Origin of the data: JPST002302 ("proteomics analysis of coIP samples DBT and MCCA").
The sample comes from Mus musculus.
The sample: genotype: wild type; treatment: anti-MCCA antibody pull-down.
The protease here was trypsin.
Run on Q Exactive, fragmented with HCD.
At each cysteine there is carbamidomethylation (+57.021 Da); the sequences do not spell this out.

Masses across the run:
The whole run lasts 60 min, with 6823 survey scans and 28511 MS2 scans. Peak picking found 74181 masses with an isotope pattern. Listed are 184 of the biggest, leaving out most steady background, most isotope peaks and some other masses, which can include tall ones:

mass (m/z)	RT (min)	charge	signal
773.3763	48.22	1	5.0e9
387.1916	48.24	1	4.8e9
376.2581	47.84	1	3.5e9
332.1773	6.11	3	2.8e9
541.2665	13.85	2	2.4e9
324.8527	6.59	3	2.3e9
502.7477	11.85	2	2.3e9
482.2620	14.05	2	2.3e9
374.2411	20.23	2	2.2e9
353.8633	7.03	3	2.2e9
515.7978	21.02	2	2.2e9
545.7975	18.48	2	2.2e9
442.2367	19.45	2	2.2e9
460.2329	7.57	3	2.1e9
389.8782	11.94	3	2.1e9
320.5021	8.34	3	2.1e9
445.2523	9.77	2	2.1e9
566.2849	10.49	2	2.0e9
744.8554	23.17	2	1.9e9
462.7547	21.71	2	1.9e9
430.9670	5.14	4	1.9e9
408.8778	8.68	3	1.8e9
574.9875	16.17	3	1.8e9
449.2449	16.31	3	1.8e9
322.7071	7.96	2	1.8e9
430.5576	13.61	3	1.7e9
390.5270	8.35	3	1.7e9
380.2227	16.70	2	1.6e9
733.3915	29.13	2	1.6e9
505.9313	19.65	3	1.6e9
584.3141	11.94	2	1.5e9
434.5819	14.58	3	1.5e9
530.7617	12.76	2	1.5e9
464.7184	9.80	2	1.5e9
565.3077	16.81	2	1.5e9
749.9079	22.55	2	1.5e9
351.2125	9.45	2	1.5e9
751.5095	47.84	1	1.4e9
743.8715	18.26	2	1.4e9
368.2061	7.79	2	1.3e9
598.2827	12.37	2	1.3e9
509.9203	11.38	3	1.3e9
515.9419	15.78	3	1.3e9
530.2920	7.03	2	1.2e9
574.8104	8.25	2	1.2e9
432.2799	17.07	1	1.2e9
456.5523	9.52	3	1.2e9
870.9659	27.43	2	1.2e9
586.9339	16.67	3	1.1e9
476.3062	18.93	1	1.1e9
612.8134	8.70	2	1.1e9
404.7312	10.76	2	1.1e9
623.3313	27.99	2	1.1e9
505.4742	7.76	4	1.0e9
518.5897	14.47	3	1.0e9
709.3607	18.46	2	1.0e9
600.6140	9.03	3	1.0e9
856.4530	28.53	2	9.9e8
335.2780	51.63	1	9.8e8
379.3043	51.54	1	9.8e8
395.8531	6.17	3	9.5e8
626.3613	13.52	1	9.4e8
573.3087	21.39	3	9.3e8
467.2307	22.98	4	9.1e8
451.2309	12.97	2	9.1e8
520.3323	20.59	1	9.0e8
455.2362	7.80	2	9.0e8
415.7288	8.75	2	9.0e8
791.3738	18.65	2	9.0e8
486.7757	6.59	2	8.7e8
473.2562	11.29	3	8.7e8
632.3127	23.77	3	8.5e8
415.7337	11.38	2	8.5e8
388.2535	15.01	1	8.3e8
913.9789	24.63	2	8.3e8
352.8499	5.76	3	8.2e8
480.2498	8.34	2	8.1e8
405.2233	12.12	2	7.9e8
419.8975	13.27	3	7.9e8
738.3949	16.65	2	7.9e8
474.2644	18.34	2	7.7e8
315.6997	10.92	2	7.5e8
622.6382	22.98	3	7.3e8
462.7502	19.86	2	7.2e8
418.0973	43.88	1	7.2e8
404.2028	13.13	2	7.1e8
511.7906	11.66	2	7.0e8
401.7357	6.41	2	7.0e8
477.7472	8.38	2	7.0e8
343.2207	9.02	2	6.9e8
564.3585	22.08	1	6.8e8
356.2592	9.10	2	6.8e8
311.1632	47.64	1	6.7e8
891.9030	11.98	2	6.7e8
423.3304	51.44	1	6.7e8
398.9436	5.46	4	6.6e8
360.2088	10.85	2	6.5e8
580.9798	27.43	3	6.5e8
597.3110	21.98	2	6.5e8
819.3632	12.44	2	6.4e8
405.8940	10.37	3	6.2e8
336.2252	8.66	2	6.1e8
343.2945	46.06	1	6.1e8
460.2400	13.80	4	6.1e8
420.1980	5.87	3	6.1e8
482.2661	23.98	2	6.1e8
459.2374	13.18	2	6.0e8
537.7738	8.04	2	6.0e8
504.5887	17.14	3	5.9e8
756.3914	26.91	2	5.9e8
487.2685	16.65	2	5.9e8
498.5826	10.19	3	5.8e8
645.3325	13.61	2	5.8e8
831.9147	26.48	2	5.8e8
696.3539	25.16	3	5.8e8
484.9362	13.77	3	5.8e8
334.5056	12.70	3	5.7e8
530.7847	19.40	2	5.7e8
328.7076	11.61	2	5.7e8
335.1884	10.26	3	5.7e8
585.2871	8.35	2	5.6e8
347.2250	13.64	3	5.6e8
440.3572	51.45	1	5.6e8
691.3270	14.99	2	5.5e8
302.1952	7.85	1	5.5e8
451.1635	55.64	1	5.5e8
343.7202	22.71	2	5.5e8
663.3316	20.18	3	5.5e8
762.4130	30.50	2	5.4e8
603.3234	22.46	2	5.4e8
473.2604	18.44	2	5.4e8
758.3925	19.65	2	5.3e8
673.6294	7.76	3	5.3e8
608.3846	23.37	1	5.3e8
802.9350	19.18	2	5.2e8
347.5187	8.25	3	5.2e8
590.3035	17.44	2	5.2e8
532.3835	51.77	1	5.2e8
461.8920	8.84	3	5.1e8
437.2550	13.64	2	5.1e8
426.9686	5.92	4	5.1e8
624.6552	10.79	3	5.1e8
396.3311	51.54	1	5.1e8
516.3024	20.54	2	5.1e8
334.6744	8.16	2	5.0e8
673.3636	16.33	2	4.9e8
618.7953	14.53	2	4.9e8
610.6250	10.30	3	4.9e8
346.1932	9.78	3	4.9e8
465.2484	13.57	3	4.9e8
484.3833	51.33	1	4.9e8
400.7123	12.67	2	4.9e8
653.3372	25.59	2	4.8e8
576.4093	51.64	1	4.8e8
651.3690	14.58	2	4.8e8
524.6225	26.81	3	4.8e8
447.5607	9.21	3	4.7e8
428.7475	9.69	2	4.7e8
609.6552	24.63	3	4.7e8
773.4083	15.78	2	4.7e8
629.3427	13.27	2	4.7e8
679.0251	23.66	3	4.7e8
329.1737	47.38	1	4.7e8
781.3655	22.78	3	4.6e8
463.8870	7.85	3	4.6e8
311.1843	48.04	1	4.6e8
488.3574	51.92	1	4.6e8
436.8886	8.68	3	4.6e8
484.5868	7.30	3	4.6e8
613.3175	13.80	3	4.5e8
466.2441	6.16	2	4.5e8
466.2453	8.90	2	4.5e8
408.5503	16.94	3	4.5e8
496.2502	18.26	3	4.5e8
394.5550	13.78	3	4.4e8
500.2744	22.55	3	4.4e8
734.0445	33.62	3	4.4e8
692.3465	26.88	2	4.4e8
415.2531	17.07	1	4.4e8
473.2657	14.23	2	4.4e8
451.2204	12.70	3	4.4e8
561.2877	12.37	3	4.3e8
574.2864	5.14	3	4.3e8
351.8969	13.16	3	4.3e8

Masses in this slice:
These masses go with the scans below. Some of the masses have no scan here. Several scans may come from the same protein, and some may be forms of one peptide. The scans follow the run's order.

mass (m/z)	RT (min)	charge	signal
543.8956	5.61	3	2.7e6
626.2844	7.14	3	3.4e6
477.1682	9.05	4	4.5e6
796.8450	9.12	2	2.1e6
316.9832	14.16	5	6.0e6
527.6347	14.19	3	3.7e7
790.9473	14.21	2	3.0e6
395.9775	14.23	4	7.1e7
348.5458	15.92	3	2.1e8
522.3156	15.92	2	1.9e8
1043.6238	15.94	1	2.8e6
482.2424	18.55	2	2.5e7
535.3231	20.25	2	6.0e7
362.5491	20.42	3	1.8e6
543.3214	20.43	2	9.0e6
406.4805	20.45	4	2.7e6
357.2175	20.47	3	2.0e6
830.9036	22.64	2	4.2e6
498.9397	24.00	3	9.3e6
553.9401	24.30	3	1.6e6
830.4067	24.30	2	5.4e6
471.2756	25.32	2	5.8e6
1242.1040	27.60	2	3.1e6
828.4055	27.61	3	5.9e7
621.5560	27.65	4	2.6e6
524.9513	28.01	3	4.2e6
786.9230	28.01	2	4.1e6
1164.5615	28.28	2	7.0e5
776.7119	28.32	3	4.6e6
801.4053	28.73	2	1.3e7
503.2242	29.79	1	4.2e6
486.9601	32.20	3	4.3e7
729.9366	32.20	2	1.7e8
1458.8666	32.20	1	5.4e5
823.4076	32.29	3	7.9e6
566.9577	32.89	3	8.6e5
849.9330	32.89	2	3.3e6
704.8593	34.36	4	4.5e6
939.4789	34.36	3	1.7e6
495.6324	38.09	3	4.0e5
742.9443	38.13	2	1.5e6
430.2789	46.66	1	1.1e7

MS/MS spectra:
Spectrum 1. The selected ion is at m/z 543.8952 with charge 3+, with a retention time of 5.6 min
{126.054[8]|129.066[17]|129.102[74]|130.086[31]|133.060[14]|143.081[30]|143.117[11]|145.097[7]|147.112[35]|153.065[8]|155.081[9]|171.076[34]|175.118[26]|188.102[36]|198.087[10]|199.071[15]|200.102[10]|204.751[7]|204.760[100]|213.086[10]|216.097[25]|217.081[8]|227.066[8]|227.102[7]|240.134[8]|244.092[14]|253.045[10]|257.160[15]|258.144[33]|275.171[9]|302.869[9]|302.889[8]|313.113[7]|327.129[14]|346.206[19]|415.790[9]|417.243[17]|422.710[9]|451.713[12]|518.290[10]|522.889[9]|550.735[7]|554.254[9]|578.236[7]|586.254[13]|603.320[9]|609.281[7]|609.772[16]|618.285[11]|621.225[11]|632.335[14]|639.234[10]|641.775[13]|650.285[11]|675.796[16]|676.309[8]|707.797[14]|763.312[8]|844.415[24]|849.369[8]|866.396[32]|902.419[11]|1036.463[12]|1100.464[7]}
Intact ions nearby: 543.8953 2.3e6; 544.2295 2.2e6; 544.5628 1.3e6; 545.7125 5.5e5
Top candidate: unidentified

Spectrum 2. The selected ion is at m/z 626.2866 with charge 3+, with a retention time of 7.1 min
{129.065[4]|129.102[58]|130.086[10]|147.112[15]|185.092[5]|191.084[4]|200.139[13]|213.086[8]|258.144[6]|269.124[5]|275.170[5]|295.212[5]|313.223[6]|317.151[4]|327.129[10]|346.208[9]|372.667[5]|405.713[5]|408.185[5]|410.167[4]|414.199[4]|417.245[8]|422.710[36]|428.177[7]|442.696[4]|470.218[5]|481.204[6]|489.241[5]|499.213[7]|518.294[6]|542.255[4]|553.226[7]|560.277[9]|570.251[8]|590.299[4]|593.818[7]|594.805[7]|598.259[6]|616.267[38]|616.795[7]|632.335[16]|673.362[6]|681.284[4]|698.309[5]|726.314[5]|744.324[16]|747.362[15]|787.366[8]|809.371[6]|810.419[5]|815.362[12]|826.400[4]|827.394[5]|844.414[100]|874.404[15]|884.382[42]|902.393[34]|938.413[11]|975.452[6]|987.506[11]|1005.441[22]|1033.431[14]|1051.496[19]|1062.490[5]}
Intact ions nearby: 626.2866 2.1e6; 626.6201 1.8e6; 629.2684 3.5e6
Top candidate: ERNTDQASMPDNTAAQK
Match confidence: 99%
Other candidates: none close
Protein: Myosin-9 (Myh9, Q8VDD5) (or a close relative)
Ions assigned: 129.102 = y1-18, 130.086 = y1-17, 147.112 = y1, 185.092 = internal-PD-28, 213.086 = internal-PD, 258.144 = y2-17, 269.124 = b2-17, 275.170 = y2, 327.129 = internal-PDN, 346.208 = y3, 372.667 = b6^2+, 408.185 = b7^2+, 414.199 = y8-17^2+, 417.245 = y4, 422.710 = y8^2+, 428.177 = internal-PDNT, 442.696 = b8-18^2+, 499.213 = internal-PDNTA, 518.294 = y5, 570.251 = internal-PDNTAA, 598.259 = b5-18, 616.267 = b5, 632.335 = y6, 726.314 = b6-18, 744.324 = b6, 747.362 = y7, 787.366 = a7, 815.362 = b7, 826.400 = y8-18, 827.394 = y8-17, 844.414 = y8, 874.404 = y16^2+, 884.382 = b8-18, 902.393 = b8, 975.452 = y9, 1005.441 = a9, 1033.431 = b9, 1062.490 = y10

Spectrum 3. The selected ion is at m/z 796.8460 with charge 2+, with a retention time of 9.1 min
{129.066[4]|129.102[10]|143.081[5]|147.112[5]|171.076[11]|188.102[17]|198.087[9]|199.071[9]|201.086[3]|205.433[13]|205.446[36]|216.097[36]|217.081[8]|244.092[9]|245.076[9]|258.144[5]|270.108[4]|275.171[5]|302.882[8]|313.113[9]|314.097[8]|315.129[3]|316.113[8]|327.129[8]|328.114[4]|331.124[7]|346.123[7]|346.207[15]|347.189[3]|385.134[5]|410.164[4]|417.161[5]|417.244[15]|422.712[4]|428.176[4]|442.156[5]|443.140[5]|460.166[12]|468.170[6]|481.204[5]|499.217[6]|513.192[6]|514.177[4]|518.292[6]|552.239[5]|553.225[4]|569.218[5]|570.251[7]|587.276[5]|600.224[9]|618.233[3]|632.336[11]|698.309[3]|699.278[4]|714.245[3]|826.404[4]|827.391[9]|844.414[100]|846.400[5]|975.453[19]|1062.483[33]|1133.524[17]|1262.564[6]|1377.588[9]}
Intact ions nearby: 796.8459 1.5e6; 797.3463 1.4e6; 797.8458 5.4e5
Relative to scan 2, this peptide measures about 284.16 Da lighter. Shared peaks include that scan's y3, y4, y5, y6, y8, y8^2+, y9 and y10. Shifted by that mass: that scan's b6 to 460.166 (b4 here), b8 to 618.233 (b6 here).
Top candidate: NTDQ[+0.9840]ASMPDNTAAQK
Match confidence: 99%
Other candidates: none close
Protein: Myosin-9 (Myh9, Q8VDD5) (or a close relative)
Ions assigned: 129.102 = y1-18, 143.081 = internal-AA, 147.112 = y1, 188.102 = a2, 198.087 = b2-18, 199.071 = b2-17, 201.086 = internal-Q[+0.9840]A, 216.097 = b2, 217.081 = internal-TD, 245.076 = internal-DQ[+0.9840], 258.144 = y2-17, 275.171 = y2, 313.113 = b3-18, 314.097 = b3-17, 316.113 = internal-DQ[+0.9840]A, 327.129 = internal-PDN, 328.114 = internal-TDQ[+0.9840]-18, 331.124 = b3, 346.123 = internal-TDQ[+0.9840], 346.207 = y3, 417.161 = internal-TDQ[+0.9840]A, 417.244 = y4, 422.712 = y8^2+, 428.176 = internal-PDNT, 442.156 = b4-18, 443.140 = b4-17, 460.166 = b4, 499.217 = internal-PDNTA, 513.192 = b5-18, 514.177 = b5-17, 518.292 = y5, 570.251 = internal-PDNTAA, 600.224 = b6-18, 618.233 = b6, 632.336 = y6, 826.404 = y8-18, 827.391 = y8-17, 844.414 = y8, 975.453 = y9, 1062.483 = y10, 1133.524 = y11, 1262.564 = y12, 1377.588 = y13

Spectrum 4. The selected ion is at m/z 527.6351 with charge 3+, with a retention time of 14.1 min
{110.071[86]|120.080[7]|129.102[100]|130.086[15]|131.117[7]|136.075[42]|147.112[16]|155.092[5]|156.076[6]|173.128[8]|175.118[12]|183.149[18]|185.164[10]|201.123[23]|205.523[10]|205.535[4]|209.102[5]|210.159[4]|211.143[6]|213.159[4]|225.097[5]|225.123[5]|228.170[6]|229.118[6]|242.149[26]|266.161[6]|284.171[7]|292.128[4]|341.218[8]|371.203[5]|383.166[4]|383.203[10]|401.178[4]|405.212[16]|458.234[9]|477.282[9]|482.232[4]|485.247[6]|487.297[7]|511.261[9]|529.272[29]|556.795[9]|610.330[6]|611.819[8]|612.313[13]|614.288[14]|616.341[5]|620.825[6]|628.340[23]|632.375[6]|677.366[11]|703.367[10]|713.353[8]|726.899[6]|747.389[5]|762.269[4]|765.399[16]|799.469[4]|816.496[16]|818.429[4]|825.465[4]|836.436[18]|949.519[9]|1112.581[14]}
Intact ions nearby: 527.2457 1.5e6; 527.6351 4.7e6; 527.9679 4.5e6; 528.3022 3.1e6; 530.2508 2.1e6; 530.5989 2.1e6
Top candidate: KVIQYLAHVASSHK
Match confidence: 99%
Other candidates: none close
Protein: Myosin-9 (Myh9, Q8VDD5) (or a close relative)
Ions assigned: 110.071 = immonium H, 129.102 = y1-18, 130.086 = y1-17, 136.075 = immonium Y, 147.112 = y1, 185.164 = internal-VI-28, 209.102 = internal-AH, 210.159 = b2-18, 211.143 = b2-17, 213.159 = internal-VI, 225.097 = internal-SH, 228.170 = b2, 242.149 = internal-IQ, 266.161 = y2-18, 284.171 = y2, 292.128 = internal-QY, 341.218 = internal-VIQ, 371.203 = y3, 383.166 = internal-ASSH, 383.203 = y7^2+, 405.212 = internal-IQY, 458.234 = y4, 477.282 = b8^2+, 485.247 = internal-YLAH, 511.261 = y5-18, 529.272 = y5, 556.795 = y10^2+, 610.330 = y6-18, 611.819 = y11-18^2+, 612.313 = y11-17^2+, 620.825 = y11^2+, 628.340 = y6, 632.375 = b5, 677.366 = y12^2+, 726.899 = y13^2+, 747.389 = y7-18, 765.399 = y7, 799.469 = b7-17, 816.496 = b7, 818.429 = y8-18, 836.436 = y8, 949.519 = y9, 1112.581 = y10

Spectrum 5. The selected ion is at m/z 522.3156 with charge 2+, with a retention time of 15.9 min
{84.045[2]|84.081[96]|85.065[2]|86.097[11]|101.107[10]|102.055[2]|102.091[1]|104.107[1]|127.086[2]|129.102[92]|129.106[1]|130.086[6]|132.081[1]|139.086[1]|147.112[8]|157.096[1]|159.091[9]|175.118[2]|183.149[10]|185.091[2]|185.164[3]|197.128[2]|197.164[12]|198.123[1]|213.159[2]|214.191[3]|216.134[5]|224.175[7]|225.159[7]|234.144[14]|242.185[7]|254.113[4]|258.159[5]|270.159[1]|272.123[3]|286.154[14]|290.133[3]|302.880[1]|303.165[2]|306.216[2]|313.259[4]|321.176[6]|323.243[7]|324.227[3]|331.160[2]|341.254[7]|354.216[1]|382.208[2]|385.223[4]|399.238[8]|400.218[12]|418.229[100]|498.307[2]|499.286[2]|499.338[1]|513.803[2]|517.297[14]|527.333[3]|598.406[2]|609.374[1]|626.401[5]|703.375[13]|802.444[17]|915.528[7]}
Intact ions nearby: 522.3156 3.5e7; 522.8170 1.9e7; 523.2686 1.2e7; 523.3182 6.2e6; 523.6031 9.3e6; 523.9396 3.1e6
Top candidate: KLVWVPSSK
Match confidence: 99%
Other candidates: none close
Protein: Myosin-9 (Myh9, Q8VDD5)
Ions assigned: 84.081 = immonium K-17, 86.097 = immonium L/I, 101.107 = a1, 129.102 = y1-18, 130.086 = y1-17, 147.112 = y1, 157.096 = internal-PS-28, 159.091 = immonium W, 185.091 = internal-PS, 185.164 = internal-LV-28, 197.128 = internal-VP, 213.159 = internal-LV, 214.191 = a2, 216.134 = y2-18, 224.175 = b2-18, 225.159 = b2-17, 234.144 = y2, 242.185 = b2, 254.113 = internal-PSS-18, 258.159 = internal-VW-28, 272.123 = internal-PSS, 286.154 = internal-VW, 303.165 = y3-18, 313.259 = a3, 321.176 = y3, 323.243 = b3-18, 324.227 = b3-17, 341.254 = b3, 385.223 = internal-VWV, 399.238 = internal-LVW, 400.218 = y4-18, 418.229 = y4, 498.307 = internal-LVWV, 499.286 = y5-18, 499.338 = a4, 513.803 = p-17^2+, 517.297 = y5, 527.333 = b4, 598.406 = a5, 609.374 = b5-17, 626.401 = b5, 703.375 = y6, 802.444 = y7, 915.528 = y8

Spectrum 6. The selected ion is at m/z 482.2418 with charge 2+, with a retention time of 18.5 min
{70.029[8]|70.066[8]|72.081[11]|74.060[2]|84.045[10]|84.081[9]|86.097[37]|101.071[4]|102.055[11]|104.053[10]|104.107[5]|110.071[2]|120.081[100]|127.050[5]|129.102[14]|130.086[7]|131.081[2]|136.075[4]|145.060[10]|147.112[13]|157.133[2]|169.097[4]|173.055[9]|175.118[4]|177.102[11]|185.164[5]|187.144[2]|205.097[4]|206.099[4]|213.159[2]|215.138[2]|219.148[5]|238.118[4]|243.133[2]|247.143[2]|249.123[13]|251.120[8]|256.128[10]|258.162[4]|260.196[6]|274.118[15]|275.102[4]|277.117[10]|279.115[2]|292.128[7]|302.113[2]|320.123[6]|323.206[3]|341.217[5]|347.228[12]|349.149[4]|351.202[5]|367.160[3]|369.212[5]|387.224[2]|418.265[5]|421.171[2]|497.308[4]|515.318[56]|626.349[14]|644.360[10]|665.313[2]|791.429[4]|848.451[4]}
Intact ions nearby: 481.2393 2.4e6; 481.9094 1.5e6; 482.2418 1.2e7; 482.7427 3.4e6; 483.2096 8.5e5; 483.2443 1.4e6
Top candidate: N[+0.9840]GFEPASLK
Match confidence: 99%
Other candidates: none close
Protein: Myosin-9 (Myh9, Q8VDD5)
Ions assigned: 70.066 = immonium P, 84.045 = immonium E-18, 84.081 = immonium K-17, 86.097 = immonium L/I, 102.055 = immonium E, 120.081 = immonium F, 129.102 = y1-18, 130.086 = y1-17, 145.060 = a2, 147.112 = y1, 169.097 = internal-PA, 173.055 = b2, 177.102 = internal-GF-28, 205.097 = internal-GF, 238.118 = internal-PAS-18, 249.123 = internal-FE-28, 256.128 = internal-PAS, 258.162 = y5^2+, 260.196 = y2, 277.117 = internal-FE, 292.128 = a3, 302.113 = b3-18, 320.123 = b3, 347.228 = y3, 369.212 = internal-PASL, 418.265 = y4, 497.308 = y5-18, 515.318 = y5, 626.349 = y6-18, 644.360 = y6, 791.429 = y7, 848.451 = y8

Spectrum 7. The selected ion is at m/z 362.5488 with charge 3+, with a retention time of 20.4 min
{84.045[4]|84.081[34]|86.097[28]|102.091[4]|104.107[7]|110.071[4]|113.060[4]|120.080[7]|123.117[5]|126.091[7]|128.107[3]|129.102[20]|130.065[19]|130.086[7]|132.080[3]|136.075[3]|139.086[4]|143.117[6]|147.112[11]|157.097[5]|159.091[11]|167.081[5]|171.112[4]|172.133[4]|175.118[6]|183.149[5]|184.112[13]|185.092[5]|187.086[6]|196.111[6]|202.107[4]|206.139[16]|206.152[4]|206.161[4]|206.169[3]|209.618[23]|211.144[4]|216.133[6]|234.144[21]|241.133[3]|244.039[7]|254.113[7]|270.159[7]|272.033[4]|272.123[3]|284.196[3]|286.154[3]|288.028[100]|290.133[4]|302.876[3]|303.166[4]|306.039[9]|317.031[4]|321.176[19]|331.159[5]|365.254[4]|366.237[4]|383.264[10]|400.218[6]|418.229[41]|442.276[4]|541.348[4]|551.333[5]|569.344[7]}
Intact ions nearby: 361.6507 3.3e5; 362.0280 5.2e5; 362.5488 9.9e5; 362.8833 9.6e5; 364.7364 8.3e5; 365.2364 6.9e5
Compared with scan 5, the neutral mass is about 42.01 Da heavier. Recurring here: that scan's y1, y2, y3 and y4. Moved by the same mass: scan 5's b2 to 284.196, b3 to 383.264, b4 to 569.344.
Top candidate: [+42.0106]-KLVWVPSSK
Match confidence: 85%
Other candidates: none close
Protein: Myosin-9 (Myh9, Q8VDD5)
Ions assigned: 84.081 = immonium K-17, 86.097 = immonium L/I, 129.102 = y1-18, 130.086 = y1-17, 143.117 = a1, 147.112 = y1, 159.091 = immonium W, 171.112 = b1, 209.618 = y4^2+, 216.133 = y2-18, 234.144 = y2, 254.113 = internal-PSS-18, 272.123 = internal-PSS, 284.196 = b2, 303.166 = y3-18, 321.176 = y3, 365.254 = b3-18, 366.237 = b3-17, 383.264 = b3, 400.218 = y4-18, 418.229 = y4, 541.348 = a4, 551.333 = b4-18, 569.344 = b4

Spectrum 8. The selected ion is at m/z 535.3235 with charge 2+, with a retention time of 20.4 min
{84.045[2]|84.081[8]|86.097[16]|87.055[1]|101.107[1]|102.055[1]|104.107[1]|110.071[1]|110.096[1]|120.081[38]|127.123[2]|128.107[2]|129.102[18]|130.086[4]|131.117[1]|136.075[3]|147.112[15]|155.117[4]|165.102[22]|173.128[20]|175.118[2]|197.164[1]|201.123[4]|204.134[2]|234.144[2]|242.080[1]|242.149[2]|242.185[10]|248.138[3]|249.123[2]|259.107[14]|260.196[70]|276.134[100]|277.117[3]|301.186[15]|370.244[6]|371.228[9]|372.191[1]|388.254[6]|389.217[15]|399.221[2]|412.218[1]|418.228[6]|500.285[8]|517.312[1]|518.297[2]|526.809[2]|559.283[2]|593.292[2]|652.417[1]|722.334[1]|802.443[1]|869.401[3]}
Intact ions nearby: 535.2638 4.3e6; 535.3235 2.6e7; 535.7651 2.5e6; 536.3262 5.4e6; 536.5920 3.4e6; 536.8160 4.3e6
Top candidate: no reliable match

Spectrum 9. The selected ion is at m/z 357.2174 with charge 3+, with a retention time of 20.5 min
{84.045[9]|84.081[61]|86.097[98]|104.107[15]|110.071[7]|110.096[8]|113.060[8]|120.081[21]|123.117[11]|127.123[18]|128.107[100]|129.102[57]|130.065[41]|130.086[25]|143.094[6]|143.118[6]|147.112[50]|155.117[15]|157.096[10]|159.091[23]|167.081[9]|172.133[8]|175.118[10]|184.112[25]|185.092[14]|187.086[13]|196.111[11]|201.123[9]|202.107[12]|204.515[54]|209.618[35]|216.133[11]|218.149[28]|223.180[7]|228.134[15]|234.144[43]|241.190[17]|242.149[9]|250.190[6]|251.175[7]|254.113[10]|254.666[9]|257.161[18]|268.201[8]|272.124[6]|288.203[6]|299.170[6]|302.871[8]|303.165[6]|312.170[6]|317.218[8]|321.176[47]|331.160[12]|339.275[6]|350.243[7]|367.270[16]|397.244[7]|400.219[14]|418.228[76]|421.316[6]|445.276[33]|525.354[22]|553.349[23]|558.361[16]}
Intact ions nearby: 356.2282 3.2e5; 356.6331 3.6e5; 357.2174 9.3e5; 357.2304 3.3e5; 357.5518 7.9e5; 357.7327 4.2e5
Compared with scan 5, the neutral mass is about 26.01 Da heavier. The peaks in common include scan 5's y1, y2, y3 and y4. Moved by the same mass: scan 5's b2 to 268.201, b3 to 367.270, b4 to 553.349.
Top candidate: [+26.0157]-KLVWVPSSK
Match confidence: 90%
Other candidates: none close
Protein: Myosin-9 (Myh9, Q8VDD5)
Ions assigned: 84.081 = immonium K-17, 86.097 = immonium L/I, 127.123 = a1, 129.102 = y1-18, 130.086 = y1-17, 147.112 = y1, 155.117 = b1, 157.096 = internal-PS-28, 159.091 = immonium W, 167.081 = internal-PS-18, 185.092 = internal-PS, 209.618 = y4^2+, 216.133 = y2-18, 234.144 = y2, 250.190 = b2-18, 251.175 = b2-17, 254.113 = internal-PSS-18, 268.201 = b2, 272.124 = internal-PSS, 303.165 = y3-18, 321.176 = y3, 339.275 = a3, 350.243 = b3-17, 367.270 = b3, 400.219 = y4-18, 418.228 = y4, 525.354 = a4, 553.349 = b4

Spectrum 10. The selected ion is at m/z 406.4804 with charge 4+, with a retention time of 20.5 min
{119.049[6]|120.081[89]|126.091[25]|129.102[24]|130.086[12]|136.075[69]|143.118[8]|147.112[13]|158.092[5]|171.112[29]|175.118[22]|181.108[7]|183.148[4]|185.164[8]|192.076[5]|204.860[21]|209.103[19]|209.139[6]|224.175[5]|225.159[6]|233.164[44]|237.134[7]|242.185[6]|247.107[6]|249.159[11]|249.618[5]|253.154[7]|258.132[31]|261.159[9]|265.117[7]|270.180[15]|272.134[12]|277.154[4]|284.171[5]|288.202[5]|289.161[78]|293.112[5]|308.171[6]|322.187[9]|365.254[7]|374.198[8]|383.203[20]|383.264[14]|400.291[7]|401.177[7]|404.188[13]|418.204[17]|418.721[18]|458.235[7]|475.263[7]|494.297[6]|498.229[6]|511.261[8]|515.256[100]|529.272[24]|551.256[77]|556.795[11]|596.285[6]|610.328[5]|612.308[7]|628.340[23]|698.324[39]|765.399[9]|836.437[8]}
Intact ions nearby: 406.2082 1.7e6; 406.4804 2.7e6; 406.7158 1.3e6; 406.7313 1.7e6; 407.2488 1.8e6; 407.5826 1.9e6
Against scan 4, this peptide measures about 42.01 Da heavier. Recurring here: scan 4's y2, y4, y5, y6, y7, y7^2+, y8 and y10^2+. Shifted by that mass: that scan's b2 to 270.180.
Top candidate: [+42.0106]-KVIQYLAHVASSHK
Match confidence: 85%
Other candidates: none close
Protein: Myosin-9 (Myh9, Q8VDD5) (or a close relative)
Ions assigned: 129.102 = y1-18, 130.086 = y1-17, 136.075 = immonium Y, 143.118 = a1, 147.112 = y1, 171.112 = b1, 242.185 = a2, 253.154 = b2-17, 270.180 = b2, 284.171 = y2, 308.171 = internal-AHV, 322.187 = internal-LAH, 365.254 = b3-18, 374.198 = y7-18^2+, 383.203 = y7^2+, 383.264 = b3, 418.721 = y8^2+, 458.235 = y4, 475.263 = y9^2+, 494.297 = b4-17, 511.261 = y5-18, 529.272 = y5, 556.795 = y10^2+, 610.328 = y6-18, 612.308 = y11-17^2+, 628.340 = y6, 765.399 = y7, 836.437 = y8

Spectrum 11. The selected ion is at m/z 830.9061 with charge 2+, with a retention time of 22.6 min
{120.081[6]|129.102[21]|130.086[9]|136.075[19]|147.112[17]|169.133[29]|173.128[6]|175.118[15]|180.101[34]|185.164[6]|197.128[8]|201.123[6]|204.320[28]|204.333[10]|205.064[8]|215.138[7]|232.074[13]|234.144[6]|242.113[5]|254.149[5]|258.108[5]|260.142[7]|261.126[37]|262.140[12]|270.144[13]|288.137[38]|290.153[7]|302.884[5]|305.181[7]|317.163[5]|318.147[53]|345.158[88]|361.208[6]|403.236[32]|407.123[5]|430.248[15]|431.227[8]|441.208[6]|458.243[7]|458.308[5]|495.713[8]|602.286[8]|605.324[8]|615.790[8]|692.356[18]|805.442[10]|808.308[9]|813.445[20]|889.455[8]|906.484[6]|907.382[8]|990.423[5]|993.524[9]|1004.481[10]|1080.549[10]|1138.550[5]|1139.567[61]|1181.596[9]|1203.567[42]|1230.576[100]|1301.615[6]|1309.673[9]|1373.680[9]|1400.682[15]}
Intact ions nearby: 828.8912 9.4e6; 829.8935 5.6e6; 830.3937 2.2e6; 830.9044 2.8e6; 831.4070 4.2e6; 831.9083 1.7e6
Top candidate: [+43.0058]-IMGIPEDEQM[+15.9949]GLLR
Match confidence: 35%
Other candidates: none close
Protein: Myosin-9 (Myh9, Q8VDD5), if the peptide is right
Ions assigned: 129.102 = a1, 175.118 = y1, 260.142 = a2, 288.137 = b2, 317.163 = a3, 318.147 = internal-M[+15.9949]GL, 345.158 = b3, 430.248 = a4, 458.243 = b4, 458.308 = y4, 602.286 = y10^2+, 1139.567 = y10-64, 1203.567 = y10, 1309.673 = y12-64, 1373.680 = y12

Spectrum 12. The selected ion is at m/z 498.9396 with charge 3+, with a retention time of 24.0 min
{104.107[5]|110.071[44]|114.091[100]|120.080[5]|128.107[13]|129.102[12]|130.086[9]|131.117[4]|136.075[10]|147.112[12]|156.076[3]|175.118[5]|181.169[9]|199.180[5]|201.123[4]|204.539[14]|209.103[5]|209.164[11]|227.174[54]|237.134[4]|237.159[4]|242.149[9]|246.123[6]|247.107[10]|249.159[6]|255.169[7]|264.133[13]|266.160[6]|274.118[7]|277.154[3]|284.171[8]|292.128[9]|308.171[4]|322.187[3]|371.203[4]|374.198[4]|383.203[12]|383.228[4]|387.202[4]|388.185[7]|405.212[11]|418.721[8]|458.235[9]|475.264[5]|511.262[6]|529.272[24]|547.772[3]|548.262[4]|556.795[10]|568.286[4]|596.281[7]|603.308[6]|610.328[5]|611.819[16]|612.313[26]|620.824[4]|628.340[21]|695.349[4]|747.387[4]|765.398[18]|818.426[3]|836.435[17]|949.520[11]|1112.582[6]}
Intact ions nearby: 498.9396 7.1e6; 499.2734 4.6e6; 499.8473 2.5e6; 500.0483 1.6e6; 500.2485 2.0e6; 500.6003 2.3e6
Compared with scan 10, the neutral mass is about 128.10 Da lighter. Recurring here: scan 10's y5, y6, y7, y7^2+, y8, y8^2+, y9^2+ and y10^2+. Moved by the same mass: that scan's b3 to 255.169 (b2 here).
Top candidate: [+42.0106]-VIQYLAHVASSHK
Match confidence: 85%
Other candidates: none close
Protein: Myosin-9 (Myh9, Q8VDD5) (or a close relative)
Ions assigned: 110.071 = immonium H, 114.091 = a1, 129.102 = y1-18, 130.086 = y1-17, 136.075 = immonium Y, 147.112 = y1, 209.103 = internal-AH, 227.174 = a2, 237.134 = internal-HV, 237.159 = b2-18, 242.149 = internal-IQ, 249.159 = internal-YL-28, 255.169 = b2, 264.133 = internal-QY-28, 266.160 = y2-18, 277.154 = internal-YL, 284.171 = y2, 292.128 = internal-QY, 308.171 = internal-AHV, 322.187 = internal-LAH, 371.203 = y3, 374.198 = y7-18^2+, 383.203 = y7^2+, 383.228 = b3, 405.212 = internal-IQY, 418.721 = y8^2+, 458.235 = y4, 475.264 = y9^2+, 511.262 = y5-18, 529.272 = y5, 556.795 = y10^2+, 610.328 = y6-18, 611.819 = y11-18^2+, 612.313 = y11-17^2+, 620.824 = y11^2+, 628.340 = y6, 747.387 = y7-18, 765.398 = y7, 818.426 = y8-18, 836.435 = y8, 949.520 = y9, 1112.582 = y10

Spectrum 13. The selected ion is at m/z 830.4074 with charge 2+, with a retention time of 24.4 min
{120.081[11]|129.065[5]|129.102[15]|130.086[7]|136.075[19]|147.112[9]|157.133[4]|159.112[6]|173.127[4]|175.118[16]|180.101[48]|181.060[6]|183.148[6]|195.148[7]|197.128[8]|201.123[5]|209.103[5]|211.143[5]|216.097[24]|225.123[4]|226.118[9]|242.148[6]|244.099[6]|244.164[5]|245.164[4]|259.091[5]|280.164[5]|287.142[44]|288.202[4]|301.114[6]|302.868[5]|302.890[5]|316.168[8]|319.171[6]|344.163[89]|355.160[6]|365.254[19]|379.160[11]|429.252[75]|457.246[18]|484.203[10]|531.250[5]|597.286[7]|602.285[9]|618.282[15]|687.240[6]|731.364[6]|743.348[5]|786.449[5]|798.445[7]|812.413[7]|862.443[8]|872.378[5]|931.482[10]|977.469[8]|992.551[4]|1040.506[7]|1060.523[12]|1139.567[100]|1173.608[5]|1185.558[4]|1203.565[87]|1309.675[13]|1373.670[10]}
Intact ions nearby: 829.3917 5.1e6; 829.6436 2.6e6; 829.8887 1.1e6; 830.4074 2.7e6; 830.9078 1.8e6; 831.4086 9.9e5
Top candidate: [+42.0106]-IMGIPEDEQM[+15.9949]GLLR
Match confidence: 85%
Other candidates: none close
Protein: Myosin-9 (Myh9, Q8VDD5)
Ions assigned: 175.118 = y1, 287.142 = b2, 288.202 = y2, 316.168 = a3, 344.163 = b3, 429.252 = a4, 457.246 = b4, 602.285 = y10^2+, 798.445 = y7-64, 862.443 = y7, 977.469 = y8, 1139.567 = y10-64, 1185.558 = y10-18, 1203.565 = y10, 1309.675 = y12-64, 1373.670 = y12

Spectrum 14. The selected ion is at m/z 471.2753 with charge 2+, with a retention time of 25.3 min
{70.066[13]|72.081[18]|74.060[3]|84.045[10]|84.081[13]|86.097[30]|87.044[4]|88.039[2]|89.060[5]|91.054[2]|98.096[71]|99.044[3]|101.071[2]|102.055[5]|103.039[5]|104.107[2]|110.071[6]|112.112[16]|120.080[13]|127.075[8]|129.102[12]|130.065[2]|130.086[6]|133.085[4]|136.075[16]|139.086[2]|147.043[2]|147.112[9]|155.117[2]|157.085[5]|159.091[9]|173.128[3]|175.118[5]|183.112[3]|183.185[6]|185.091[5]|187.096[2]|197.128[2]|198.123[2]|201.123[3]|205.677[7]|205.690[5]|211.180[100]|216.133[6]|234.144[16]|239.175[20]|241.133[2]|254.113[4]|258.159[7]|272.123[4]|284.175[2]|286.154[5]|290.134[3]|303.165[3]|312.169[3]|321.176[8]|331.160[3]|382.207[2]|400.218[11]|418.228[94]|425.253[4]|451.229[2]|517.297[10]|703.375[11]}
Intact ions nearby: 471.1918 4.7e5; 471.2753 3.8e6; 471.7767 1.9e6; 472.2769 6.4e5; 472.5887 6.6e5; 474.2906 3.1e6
Against scan 9, the neutral mass is about 128.09 Da lighter. Recurring here: scan 9's y1, y2, y3 and y4. Shifted by that mass: scan 9's b3 to 239.175 (b2 here), b4 to 425.253 (b3 here).
Top candidate: [+26.0157]-LVWVPSSK
Match confidence: 90%
Other candidates: none close
Protein: Myosin-9 (Myh9, Q8VDD5)
Ions assigned: 70.066 = immonium P, 72.081 = immonium V, 84.081 = immonium K-17, 86.097 = immonium L/I, 112.112 = a1, 129.102 = y1-18, 130.086 = y1-17, 147.112 = y1, 159.091 = immonium W, 185.091 = internal-PS, 197.128 = internal-VP, 211.180 = a2, 216.133 = y2-18, 234.144 = y2, 239.175 = b2, 254.113 = internal-PSS-18, 258.159 = internal-VW-28, 272.123 = internal-PSS, 286.154 = internal-VW, 303.165 = y3-18, 321.176 = y3, 400.218 = y4-18, 418.228 = y4, 425.253 = b3, 517.297 = y5, 703.375 = y6

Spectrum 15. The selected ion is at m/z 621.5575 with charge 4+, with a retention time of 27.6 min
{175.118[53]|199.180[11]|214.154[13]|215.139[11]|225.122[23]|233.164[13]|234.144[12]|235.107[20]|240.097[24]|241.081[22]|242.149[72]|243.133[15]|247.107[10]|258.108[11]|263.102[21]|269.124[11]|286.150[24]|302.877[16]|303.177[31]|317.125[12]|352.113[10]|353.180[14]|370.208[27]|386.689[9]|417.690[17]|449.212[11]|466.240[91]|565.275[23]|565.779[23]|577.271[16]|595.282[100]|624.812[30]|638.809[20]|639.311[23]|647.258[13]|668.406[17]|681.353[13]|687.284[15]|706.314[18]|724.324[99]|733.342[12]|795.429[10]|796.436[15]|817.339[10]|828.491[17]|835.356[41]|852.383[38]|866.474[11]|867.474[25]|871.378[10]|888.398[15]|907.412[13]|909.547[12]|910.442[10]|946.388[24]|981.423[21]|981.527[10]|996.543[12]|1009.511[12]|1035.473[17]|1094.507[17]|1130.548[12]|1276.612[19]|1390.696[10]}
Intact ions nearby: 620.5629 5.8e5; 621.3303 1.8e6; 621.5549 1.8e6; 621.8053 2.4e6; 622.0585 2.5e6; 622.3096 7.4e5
Top candidate: LQQLFNHTM[+15.9949]FILEQEEYQR
Match confidence: 99%
Other candidates: none close
Protein: Myosin-9 (Myh9, Q8VDD5) (or a close relative)
Ions assigned: 175.118 = y1, 214.154 = a2, 215.139 = internal-LE-28, 225.122 = b2-17, 240.097 = internal-EQ-18, 242.149 = b2, 243.133 = internal-LE, 258.108 = internal-EQ, 286.150 = y2-17, 303.177 = y2, 353.180 = b3-17, 370.208 = b3, 417.690 = y6-18^2+, 449.212 = y3-17, 466.240 = y3, 565.275 = b9^2+, 565.779 = b9^2+ isotope, 577.271 = y4-18, 595.282 = y4, 638.809 = b10^2+, 639.311 = b10^2+ isotope, 706.314 = y5-18, 724.324 = y5, 835.356 = y6-17, 852.383 = y6, 981.423 = y7, 1094.507 = y8, 1276.612 = b10

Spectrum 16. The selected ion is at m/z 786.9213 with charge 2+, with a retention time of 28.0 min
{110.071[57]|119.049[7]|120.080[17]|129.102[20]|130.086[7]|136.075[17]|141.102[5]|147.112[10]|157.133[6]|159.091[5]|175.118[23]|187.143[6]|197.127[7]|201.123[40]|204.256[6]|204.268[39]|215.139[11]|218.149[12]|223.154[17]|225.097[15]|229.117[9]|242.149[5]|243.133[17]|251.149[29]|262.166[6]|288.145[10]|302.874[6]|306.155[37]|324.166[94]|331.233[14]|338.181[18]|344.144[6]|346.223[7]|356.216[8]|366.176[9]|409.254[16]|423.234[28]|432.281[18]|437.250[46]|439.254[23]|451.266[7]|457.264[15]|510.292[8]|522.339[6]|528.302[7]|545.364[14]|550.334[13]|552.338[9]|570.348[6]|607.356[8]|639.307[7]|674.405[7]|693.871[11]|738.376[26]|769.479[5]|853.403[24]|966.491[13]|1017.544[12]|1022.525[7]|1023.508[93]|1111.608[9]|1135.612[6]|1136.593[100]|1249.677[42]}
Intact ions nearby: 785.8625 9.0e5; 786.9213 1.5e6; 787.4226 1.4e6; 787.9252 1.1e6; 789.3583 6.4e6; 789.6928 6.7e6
Top candidate: VSHLLGIN[+0.9840]VTDFTR
Match confidence: 99%
Other candidates: none close
Protein: Myosin-9 (Myh9, Q8VDD5)
Ions assigned: 110.071 = immonium H, 120.080 = immonium F, 175.118 = y1, 201.123 = internal-VT, 223.154 = internal-HL-28, 225.097 = internal-SH, 229.117 = internal-IN[+0.9840], 251.149 = internal-HL, 306.155 = b3-18, 324.166 = b3, 338.181 = internal-SHL, 409.254 = a4, 423.234 = y3, 437.250 = b4, 451.266 = internal-SHLL, 522.339 = a5, 550.334 = b5, 607.356 = b6, 639.307 = y5, 693.871 = y12^2+, 738.376 = y6, 853.403 = y7, 966.491 = y8, 1023.508 = y9, 1136.593 = y10, 1249.677 = y11

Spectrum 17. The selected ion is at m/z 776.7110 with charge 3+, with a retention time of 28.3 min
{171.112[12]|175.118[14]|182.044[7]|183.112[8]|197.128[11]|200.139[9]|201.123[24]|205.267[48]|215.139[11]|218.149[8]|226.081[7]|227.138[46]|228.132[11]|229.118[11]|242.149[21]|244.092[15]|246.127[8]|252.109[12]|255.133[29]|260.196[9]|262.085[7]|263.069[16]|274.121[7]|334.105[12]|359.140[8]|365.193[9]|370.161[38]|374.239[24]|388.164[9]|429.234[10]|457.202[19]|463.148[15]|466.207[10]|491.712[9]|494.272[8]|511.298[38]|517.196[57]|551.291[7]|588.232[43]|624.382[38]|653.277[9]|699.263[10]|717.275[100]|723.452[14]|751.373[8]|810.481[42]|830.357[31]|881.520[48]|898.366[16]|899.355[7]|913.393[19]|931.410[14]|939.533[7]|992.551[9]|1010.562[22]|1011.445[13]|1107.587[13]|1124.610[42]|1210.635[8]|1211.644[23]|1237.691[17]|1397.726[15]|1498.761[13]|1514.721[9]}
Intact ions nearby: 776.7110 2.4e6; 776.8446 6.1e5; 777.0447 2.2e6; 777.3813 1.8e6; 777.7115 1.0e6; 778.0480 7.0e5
Top candidate: [+26.0157]-VEDM[+15.9949]AELTCLNEASVLHNLK
Match confidence: 90%
Other candidates: none close
Protein: Myosin-9 (Myh9, Q8VDD5) (or a close relative)
Ions assigned: 197.128 = internal-LT-18, 200.139 = internal-LN-28, 215.139 = internal-LT, 226.081 = internal-NE-18, 227.138 = a2, 228.132 = internal-LN, 244.092 = internal-NE, 246.127 = internal-CL-28, 252.109 = internal-HN, 255.133 = b2, 260.196 = y2, 262.085 = internal-TC, 263.069 = internal-DM[+15.9949], 274.121 = internal-CL, 334.105 = internal-DM[+15.9949]A, 365.193 = internal-LHN, 370.161 = b3, 374.239 = y3, 388.164 = internal-CLN, 463.148 = internal-EDM[+15.9949]A, 494.272 = y4-17, 511.298 = y4, 517.196 = b4, 588.232 = b5, 624.382 = y5, 653.277 = b6-64, 699.263 = b6-18, 717.275 = b6, 723.452 = y6, 810.481 = y7, 830.357 = b7, 881.520 = y8, 913.393 = b8-18, 931.410 = b8, 992.551 = y9-18, 1010.562 = y9, 1107.587 = y10-17, 1124.610 = y10, 1237.691 = y11, 1397.726 = y12, 1498.761 = y13

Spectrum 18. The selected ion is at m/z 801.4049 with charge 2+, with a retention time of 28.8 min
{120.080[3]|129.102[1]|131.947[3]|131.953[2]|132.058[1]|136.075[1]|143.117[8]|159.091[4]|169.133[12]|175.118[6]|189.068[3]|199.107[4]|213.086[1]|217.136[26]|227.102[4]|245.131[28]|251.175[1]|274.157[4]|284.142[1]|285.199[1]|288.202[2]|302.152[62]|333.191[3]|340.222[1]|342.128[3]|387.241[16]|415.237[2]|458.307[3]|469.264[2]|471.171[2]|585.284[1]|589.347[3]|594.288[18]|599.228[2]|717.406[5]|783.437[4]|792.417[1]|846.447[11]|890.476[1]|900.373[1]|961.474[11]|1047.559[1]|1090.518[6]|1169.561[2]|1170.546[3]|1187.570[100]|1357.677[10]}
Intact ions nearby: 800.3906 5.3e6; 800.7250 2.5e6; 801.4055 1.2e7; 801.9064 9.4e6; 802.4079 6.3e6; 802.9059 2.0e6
Top candidate: IMGIPEDEQMGLLR
Match confidence: 99%
Other candidates: none close
Protein: Myosin-9 (Myh9, Q8VDD5)
Ions assigned: 175.118 = y1, 189.068 = internal-MG, 199.107 = internal-PE-28, 217.136 = a2, 227.102 = internal-PE, 245.131 = b2, 274.157 = a3, 284.142 = b3-18, 288.202 = y2, 302.152 = b3, 342.128 = internal-PED, 387.241 = a4, 415.237 = b4, 458.307 = y4, 471.171 = internal-PEDE, 585.284 = y10-18^2+, 589.347 = y5, 594.288 = y10^2+, 599.228 = internal-PEDEQ, 717.406 = y6, 846.447 = y7, 961.474 = y8, 1090.518 = y9, 1169.561 = y10-18, 1170.546 = y10-17, 1187.570 = y10, 1357.677 = y12

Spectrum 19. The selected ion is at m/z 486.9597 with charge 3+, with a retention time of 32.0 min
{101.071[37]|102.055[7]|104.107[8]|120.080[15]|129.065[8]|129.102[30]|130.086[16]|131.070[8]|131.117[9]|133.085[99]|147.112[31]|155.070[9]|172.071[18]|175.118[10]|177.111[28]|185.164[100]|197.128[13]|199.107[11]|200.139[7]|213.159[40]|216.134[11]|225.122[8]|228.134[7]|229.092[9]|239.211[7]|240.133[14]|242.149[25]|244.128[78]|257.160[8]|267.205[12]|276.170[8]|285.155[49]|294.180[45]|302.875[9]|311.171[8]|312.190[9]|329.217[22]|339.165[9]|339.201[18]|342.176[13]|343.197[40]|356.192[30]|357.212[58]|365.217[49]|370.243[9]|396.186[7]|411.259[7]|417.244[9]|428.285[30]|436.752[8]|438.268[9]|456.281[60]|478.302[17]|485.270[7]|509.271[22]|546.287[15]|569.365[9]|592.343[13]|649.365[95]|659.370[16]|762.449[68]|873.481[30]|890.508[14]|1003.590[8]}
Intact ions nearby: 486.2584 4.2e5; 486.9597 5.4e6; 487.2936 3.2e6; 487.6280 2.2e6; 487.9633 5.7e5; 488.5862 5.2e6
Top candidate: VISGVLQLGNIAFK
Match confidence: 99%
Other candidates: none close
Protein: Myosin-9 (Myh9, Q8VDD5)
Ions assigned: 101.071 = immonium Q, 120.080 = immonium F, 129.102 = y1-18, 130.086 = y1-17, 147.112 = y1, 172.071 = internal-GN, 185.164 = a2, 200.139 = internal-NI-28, 213.159 = b2, 228.134 = internal-NI, 242.149 = internal-LQ, 244.128 = internal-SGV, 276.170 = y2-18, 285.155 = internal-LGN, 294.180 = y2, 329.217 = a4, 339.201 = b4-18, 356.192 = internal-GNIA, 357.212 = b4, 365.217 = y3, 428.285 = a5, 438.268 = b5-18, 456.281 = b5, 478.302 = y4, 569.365 = b6, 592.343 = y5, 649.365 = y6, 762.449 = y7, 873.481 = y8-17, 890.508 = y8, 1003.590 = y9

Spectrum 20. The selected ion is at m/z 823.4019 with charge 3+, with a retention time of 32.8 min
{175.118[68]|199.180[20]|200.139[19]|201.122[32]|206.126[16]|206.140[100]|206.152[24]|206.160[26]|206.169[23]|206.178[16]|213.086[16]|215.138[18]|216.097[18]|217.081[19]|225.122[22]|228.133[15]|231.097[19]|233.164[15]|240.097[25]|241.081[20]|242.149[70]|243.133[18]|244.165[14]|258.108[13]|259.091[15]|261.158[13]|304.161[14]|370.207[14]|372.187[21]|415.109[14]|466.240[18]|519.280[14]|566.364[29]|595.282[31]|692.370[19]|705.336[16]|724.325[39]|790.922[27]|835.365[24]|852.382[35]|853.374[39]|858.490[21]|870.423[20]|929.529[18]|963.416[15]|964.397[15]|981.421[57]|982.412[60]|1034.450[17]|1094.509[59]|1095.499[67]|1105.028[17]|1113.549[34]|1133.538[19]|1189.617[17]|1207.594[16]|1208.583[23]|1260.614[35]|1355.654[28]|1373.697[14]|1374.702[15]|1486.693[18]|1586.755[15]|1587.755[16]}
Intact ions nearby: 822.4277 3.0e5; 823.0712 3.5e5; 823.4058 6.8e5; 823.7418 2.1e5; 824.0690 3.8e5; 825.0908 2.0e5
Against scan 15, the neutral mass is about 15.02 Da lighter. Recurring here: that scan's b2, b3, y1, y3, y4 and y5.
Top candidate: LQQLFNHTMFILEQ[+0.9840]EEYQR
Match confidence: 55%
Other candidates: LQQLFNHTMFILEQEEYQR via the M+1 peak (35%)
A deamidated peptide is hard to tell from a heavier isotope of the unmodified one.
Protein: Myosin-9 (Myh9, Q8VDD5) (or a close relative)
Ions assigned for the first candidate: 175.118 = y1, 225.122 = b2-17, 242.149 = b2, 370.207 = b3, 466.240 = y3, 595.282 = y4, 724.325 = y5, 835.365 = y6-18, 853.374 = y6, 964.397 = y7-18, 982.412 = y7, 1095.499 = y8, 1105.028 = y17-18^2+, 1113.549 = b9, 1208.583 = y9, 1260.614 = b10, 1355.654 = y10, 1373.697 = b11, 1374.702 = b11 isotope, 1486.693 = y11, 1587.755 = y12

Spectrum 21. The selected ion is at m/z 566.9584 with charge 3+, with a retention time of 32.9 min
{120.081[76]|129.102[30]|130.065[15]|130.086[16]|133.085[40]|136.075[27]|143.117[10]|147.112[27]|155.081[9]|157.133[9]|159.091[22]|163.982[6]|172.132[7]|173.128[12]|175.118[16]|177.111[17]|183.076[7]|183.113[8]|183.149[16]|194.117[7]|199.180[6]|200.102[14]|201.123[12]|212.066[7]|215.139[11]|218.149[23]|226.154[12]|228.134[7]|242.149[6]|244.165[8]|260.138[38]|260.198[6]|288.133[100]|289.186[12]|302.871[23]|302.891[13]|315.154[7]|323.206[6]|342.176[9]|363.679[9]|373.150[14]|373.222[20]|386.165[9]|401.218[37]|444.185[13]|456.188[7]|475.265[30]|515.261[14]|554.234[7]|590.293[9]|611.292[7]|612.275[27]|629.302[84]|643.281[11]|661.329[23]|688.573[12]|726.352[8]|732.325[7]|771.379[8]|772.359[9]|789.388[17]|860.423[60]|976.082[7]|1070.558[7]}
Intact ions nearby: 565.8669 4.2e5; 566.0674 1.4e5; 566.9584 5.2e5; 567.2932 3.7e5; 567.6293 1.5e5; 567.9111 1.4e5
Top candidate: [+26.0157]-NFINNPLAQADWAAK
Match confidence: 90%
Other candidates: none close
Protein: Myosin-9 (Myh9, Q8VDD5)
Ions assigned: 120.081 = immonium F, 129.102 = y1-18, 130.086 = y1-17, 147.112 = y1, 159.091 = immonium W, 200.102 = internal-AQ, 201.123 = y2-17, 218.149 = y2, 228.134 = internal-IN, 260.138 = a2, 288.133 = b2, 289.186 = y3, 342.176 = internal-INN, 373.150 = internal-ADW, 373.222 = a3, 386.165 = internal-AQAD, 401.218 = b3, 444.185 = internal-ADWA, 475.265 = y4, 515.261 = b4, 590.293 = y5, 611.292 = b5-18, 612.275 = b5-17, 629.302 = b5, 661.329 = y6, 726.352 = b6, 771.379 = y7-18, 772.359 = y7-17, 789.388 = y7, 860.423 = y8, 1070.558 = y10

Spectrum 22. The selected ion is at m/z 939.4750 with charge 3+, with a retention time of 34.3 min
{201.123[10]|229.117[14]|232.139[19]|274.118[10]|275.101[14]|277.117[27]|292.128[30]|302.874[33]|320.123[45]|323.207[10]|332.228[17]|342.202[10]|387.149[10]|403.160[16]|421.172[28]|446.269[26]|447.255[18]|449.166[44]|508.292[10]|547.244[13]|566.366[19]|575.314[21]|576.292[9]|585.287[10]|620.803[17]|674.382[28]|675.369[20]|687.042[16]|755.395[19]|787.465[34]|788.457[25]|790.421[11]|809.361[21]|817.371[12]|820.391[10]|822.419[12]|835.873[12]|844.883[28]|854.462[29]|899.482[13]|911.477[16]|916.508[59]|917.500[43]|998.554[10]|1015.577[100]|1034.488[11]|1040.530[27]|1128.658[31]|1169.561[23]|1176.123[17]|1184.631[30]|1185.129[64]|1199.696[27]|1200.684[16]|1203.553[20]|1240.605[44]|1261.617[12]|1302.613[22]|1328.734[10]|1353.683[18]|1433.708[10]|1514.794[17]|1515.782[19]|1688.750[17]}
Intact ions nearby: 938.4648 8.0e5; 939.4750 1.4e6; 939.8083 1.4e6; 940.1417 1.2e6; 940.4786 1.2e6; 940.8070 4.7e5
Top candidate: N[+0.9840]GFEPASLKEEVGEEAIVELVENGKK
Match confidence: 98%
Other candidates: none close
Protein: Myosin-9 (Myh9, Q8VDD5)
Ions assigned: 201.123 = internal-SL, 229.117 = internal-EV, 277.117 = internal-FE, 292.128 = a3, 320.123 = b3, 332.228 = y3, 342.202 = internal-IVE, 387.149 = internal-GEEA, 421.172 = a4, 446.269 = y4, 449.166 = b4, 508.292 = y9^2+, 575.314 = y5, 674.382 = y6, 787.465 = y7, 809.361 = b15^2+, 817.371 = b8, 835.873 = b16-18^2+, 844.883 = b16^2+, 899.482 = y8-17, 916.508 = y8, 998.554 = y9-17, 1015.577 = y9, 1128.658 = y10, 1176.123 = y22-17^2+, 1184.631 = y22^2+, 1185.129 = y22^2+ isotope, 1199.696 = y11, 1203.553 = b11, 1302.613 = b12, 1328.734 = y12, 1514.794 = y14, 1688.750 = b16

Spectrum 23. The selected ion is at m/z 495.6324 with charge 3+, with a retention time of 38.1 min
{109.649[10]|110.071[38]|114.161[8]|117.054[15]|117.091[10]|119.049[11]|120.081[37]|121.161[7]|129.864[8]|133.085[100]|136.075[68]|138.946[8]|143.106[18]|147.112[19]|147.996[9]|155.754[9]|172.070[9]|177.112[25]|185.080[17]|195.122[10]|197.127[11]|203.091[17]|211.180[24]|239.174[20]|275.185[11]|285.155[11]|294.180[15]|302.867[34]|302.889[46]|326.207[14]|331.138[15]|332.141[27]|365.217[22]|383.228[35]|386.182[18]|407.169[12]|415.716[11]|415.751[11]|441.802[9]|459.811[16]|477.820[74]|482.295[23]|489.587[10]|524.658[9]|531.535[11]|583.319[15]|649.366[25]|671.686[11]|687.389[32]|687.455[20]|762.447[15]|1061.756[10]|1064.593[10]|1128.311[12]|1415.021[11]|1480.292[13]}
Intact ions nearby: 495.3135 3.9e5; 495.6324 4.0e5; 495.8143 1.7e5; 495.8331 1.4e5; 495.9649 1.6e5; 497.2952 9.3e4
Compared with scan 19, this peptide measures about 26.02 Da heavier. Recurring here: scan 19's y1, y2, y3, y6 and y7. Moved by the same mass: scan 19's b2 to 239.174, b4 to 383.228, b5 to 482.295.
Top candidate: [+26.0157]-VISGVLQLGNIAFK
Match confidence: 90%
Other candidates: none close
Protein: Myosin-9 (Myh9, Q8VDD5)
Ions assigned: 120.081 = immonium F, 147.112 = y1, 211.180 = a2, 239.174 = b2, 285.155 = internal-LGN, 294.180 = y2, 326.207 = b3, 365.217 = y3, 383.228 = b4, 482.295 = b5, 649.366 = y6, 762.447 = y7

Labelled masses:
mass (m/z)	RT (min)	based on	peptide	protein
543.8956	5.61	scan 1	not assigned	-
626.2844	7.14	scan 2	ERNTDQASMPDNTAAQK	Myh9 (or a close relative)
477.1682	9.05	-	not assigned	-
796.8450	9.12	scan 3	NTDQ[+0.9840]ASMPDNTAAQK	Myh9 (or a close relative)
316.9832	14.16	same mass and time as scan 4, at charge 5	KVIQYLAHVASSHK	Myh9 (or a close relative)
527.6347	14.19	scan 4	KVIQYLAHVASSHK	Myh9 (or a close relative)
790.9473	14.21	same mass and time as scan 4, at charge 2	KVIQYLAHVASSHK	Myh9 (or a close relative)
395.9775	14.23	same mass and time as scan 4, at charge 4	KVIQYLAHVASSHK	Myh9 (or a close relative)
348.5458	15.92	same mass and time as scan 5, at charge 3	KLVWVPSSK	Myh9
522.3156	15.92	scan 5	KLVWVPSSK	Myh9
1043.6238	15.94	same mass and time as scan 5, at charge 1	KLVWVPSSK	Myh9
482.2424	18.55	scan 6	N[+0.9840]GFEPASLK	Myh9
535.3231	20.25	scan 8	not assigned	-
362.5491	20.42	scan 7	[+42.0106]-KLVWVPSSK	Myh9
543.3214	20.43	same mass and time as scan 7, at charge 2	[+42.0106]-KLVWVPSSK	Myh9
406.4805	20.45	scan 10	[+42.0106]-KVIQYLAHVASSHK	Myh9 (or a close relative)
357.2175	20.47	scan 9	[+26.0157]-KLVWVPSSK	Myh9
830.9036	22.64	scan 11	[+43.0058]-IMGIPEDEQM[+15.9949]GLLR (only a guess)	Myh9, if the peptide is right
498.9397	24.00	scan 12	[+42.0106]-VIQYLAHVASSHK	Myh9 (or a close relative)
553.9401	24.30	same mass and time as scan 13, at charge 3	[+42.0106]-IMGIPEDEQM[+15.9949]GLLR	Myh9
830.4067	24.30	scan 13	[+42.0106]-IMGIPEDEQM[+15.9949]GLLR	Myh9
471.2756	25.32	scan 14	[+26.0157]-LVWVPSSK	Myh9
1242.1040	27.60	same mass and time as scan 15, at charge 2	LQQLFNHTM[+15.9949]FILEQEEYQR	Myh9 (or a close relative)
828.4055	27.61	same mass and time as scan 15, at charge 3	LQQLFNHTM[+15.9949]FILEQEEYQR	Myh9 (or a close relative)
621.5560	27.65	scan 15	LQQLFNHTM[+15.9949]FILEQEEYQR	Myh9 (or a close relative)
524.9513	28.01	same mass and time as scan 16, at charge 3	VSHLLGIN[+0.9840]VTDFTR	Myh9
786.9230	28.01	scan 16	VSHLLGIN[+0.9840]VTDFTR	Myh9
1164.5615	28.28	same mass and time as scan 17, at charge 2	[+26.0157]-VEDM[+15.9949]AELTCLNEASVLHNLK	Myh9 (or a close relative)
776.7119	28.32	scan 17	[+26.0157]-VEDM[+15.9949]AELTCLNEASVLHNLK	Myh9 (or a close relative)
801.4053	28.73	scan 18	IMGIPEDEQMGLLR	Myh9
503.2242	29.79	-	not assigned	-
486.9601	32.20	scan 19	VISGVLQLGNIAFK	Myh9
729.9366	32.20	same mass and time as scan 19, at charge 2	VISGVLQLGNIAFK	Myh9
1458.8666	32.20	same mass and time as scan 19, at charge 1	VISGVLQLGNIAFK	Myh9
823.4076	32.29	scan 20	LQQLFNHTMFILEQ[+0.9840]EEYQR (uncertain)	Myh9 (or a close relative)
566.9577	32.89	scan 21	[+26.0157]-NFINNPLAQADWAAK	Myh9
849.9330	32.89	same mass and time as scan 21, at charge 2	[+26.0157]-NFINNPLAQADWAAK	Myh9
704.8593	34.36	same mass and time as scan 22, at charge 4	N[+0.9840]GFEPASLKEEVGEEAIVELVENGKK	Myh9
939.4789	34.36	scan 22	N[+0.9840]GFEPASLKEEVGEEAIVELVENGKK	Myh9
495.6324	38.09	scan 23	[+26.0157]-VISGVLQLGNIAFK	Myh9
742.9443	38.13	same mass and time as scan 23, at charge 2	[+26.0157]-VISGVLQLGNIAFK	Myh9
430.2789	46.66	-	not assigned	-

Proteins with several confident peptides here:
- Scans 2, 3, 4, 5, 6, 7, 9, 10, 12, 13, 14, 15, 16, 17, 18, 19, 20, 21, 22 and 23: 14 peptides of Myosin-9 (Myh9, Q8VDD5). These scans cover residues 15-64, 83-102, 186-199, 328-355, 357-387 and 476-494 of its 1960 residues. 6 of the peptides could also come from a close relative. Scan 11 may belong here too.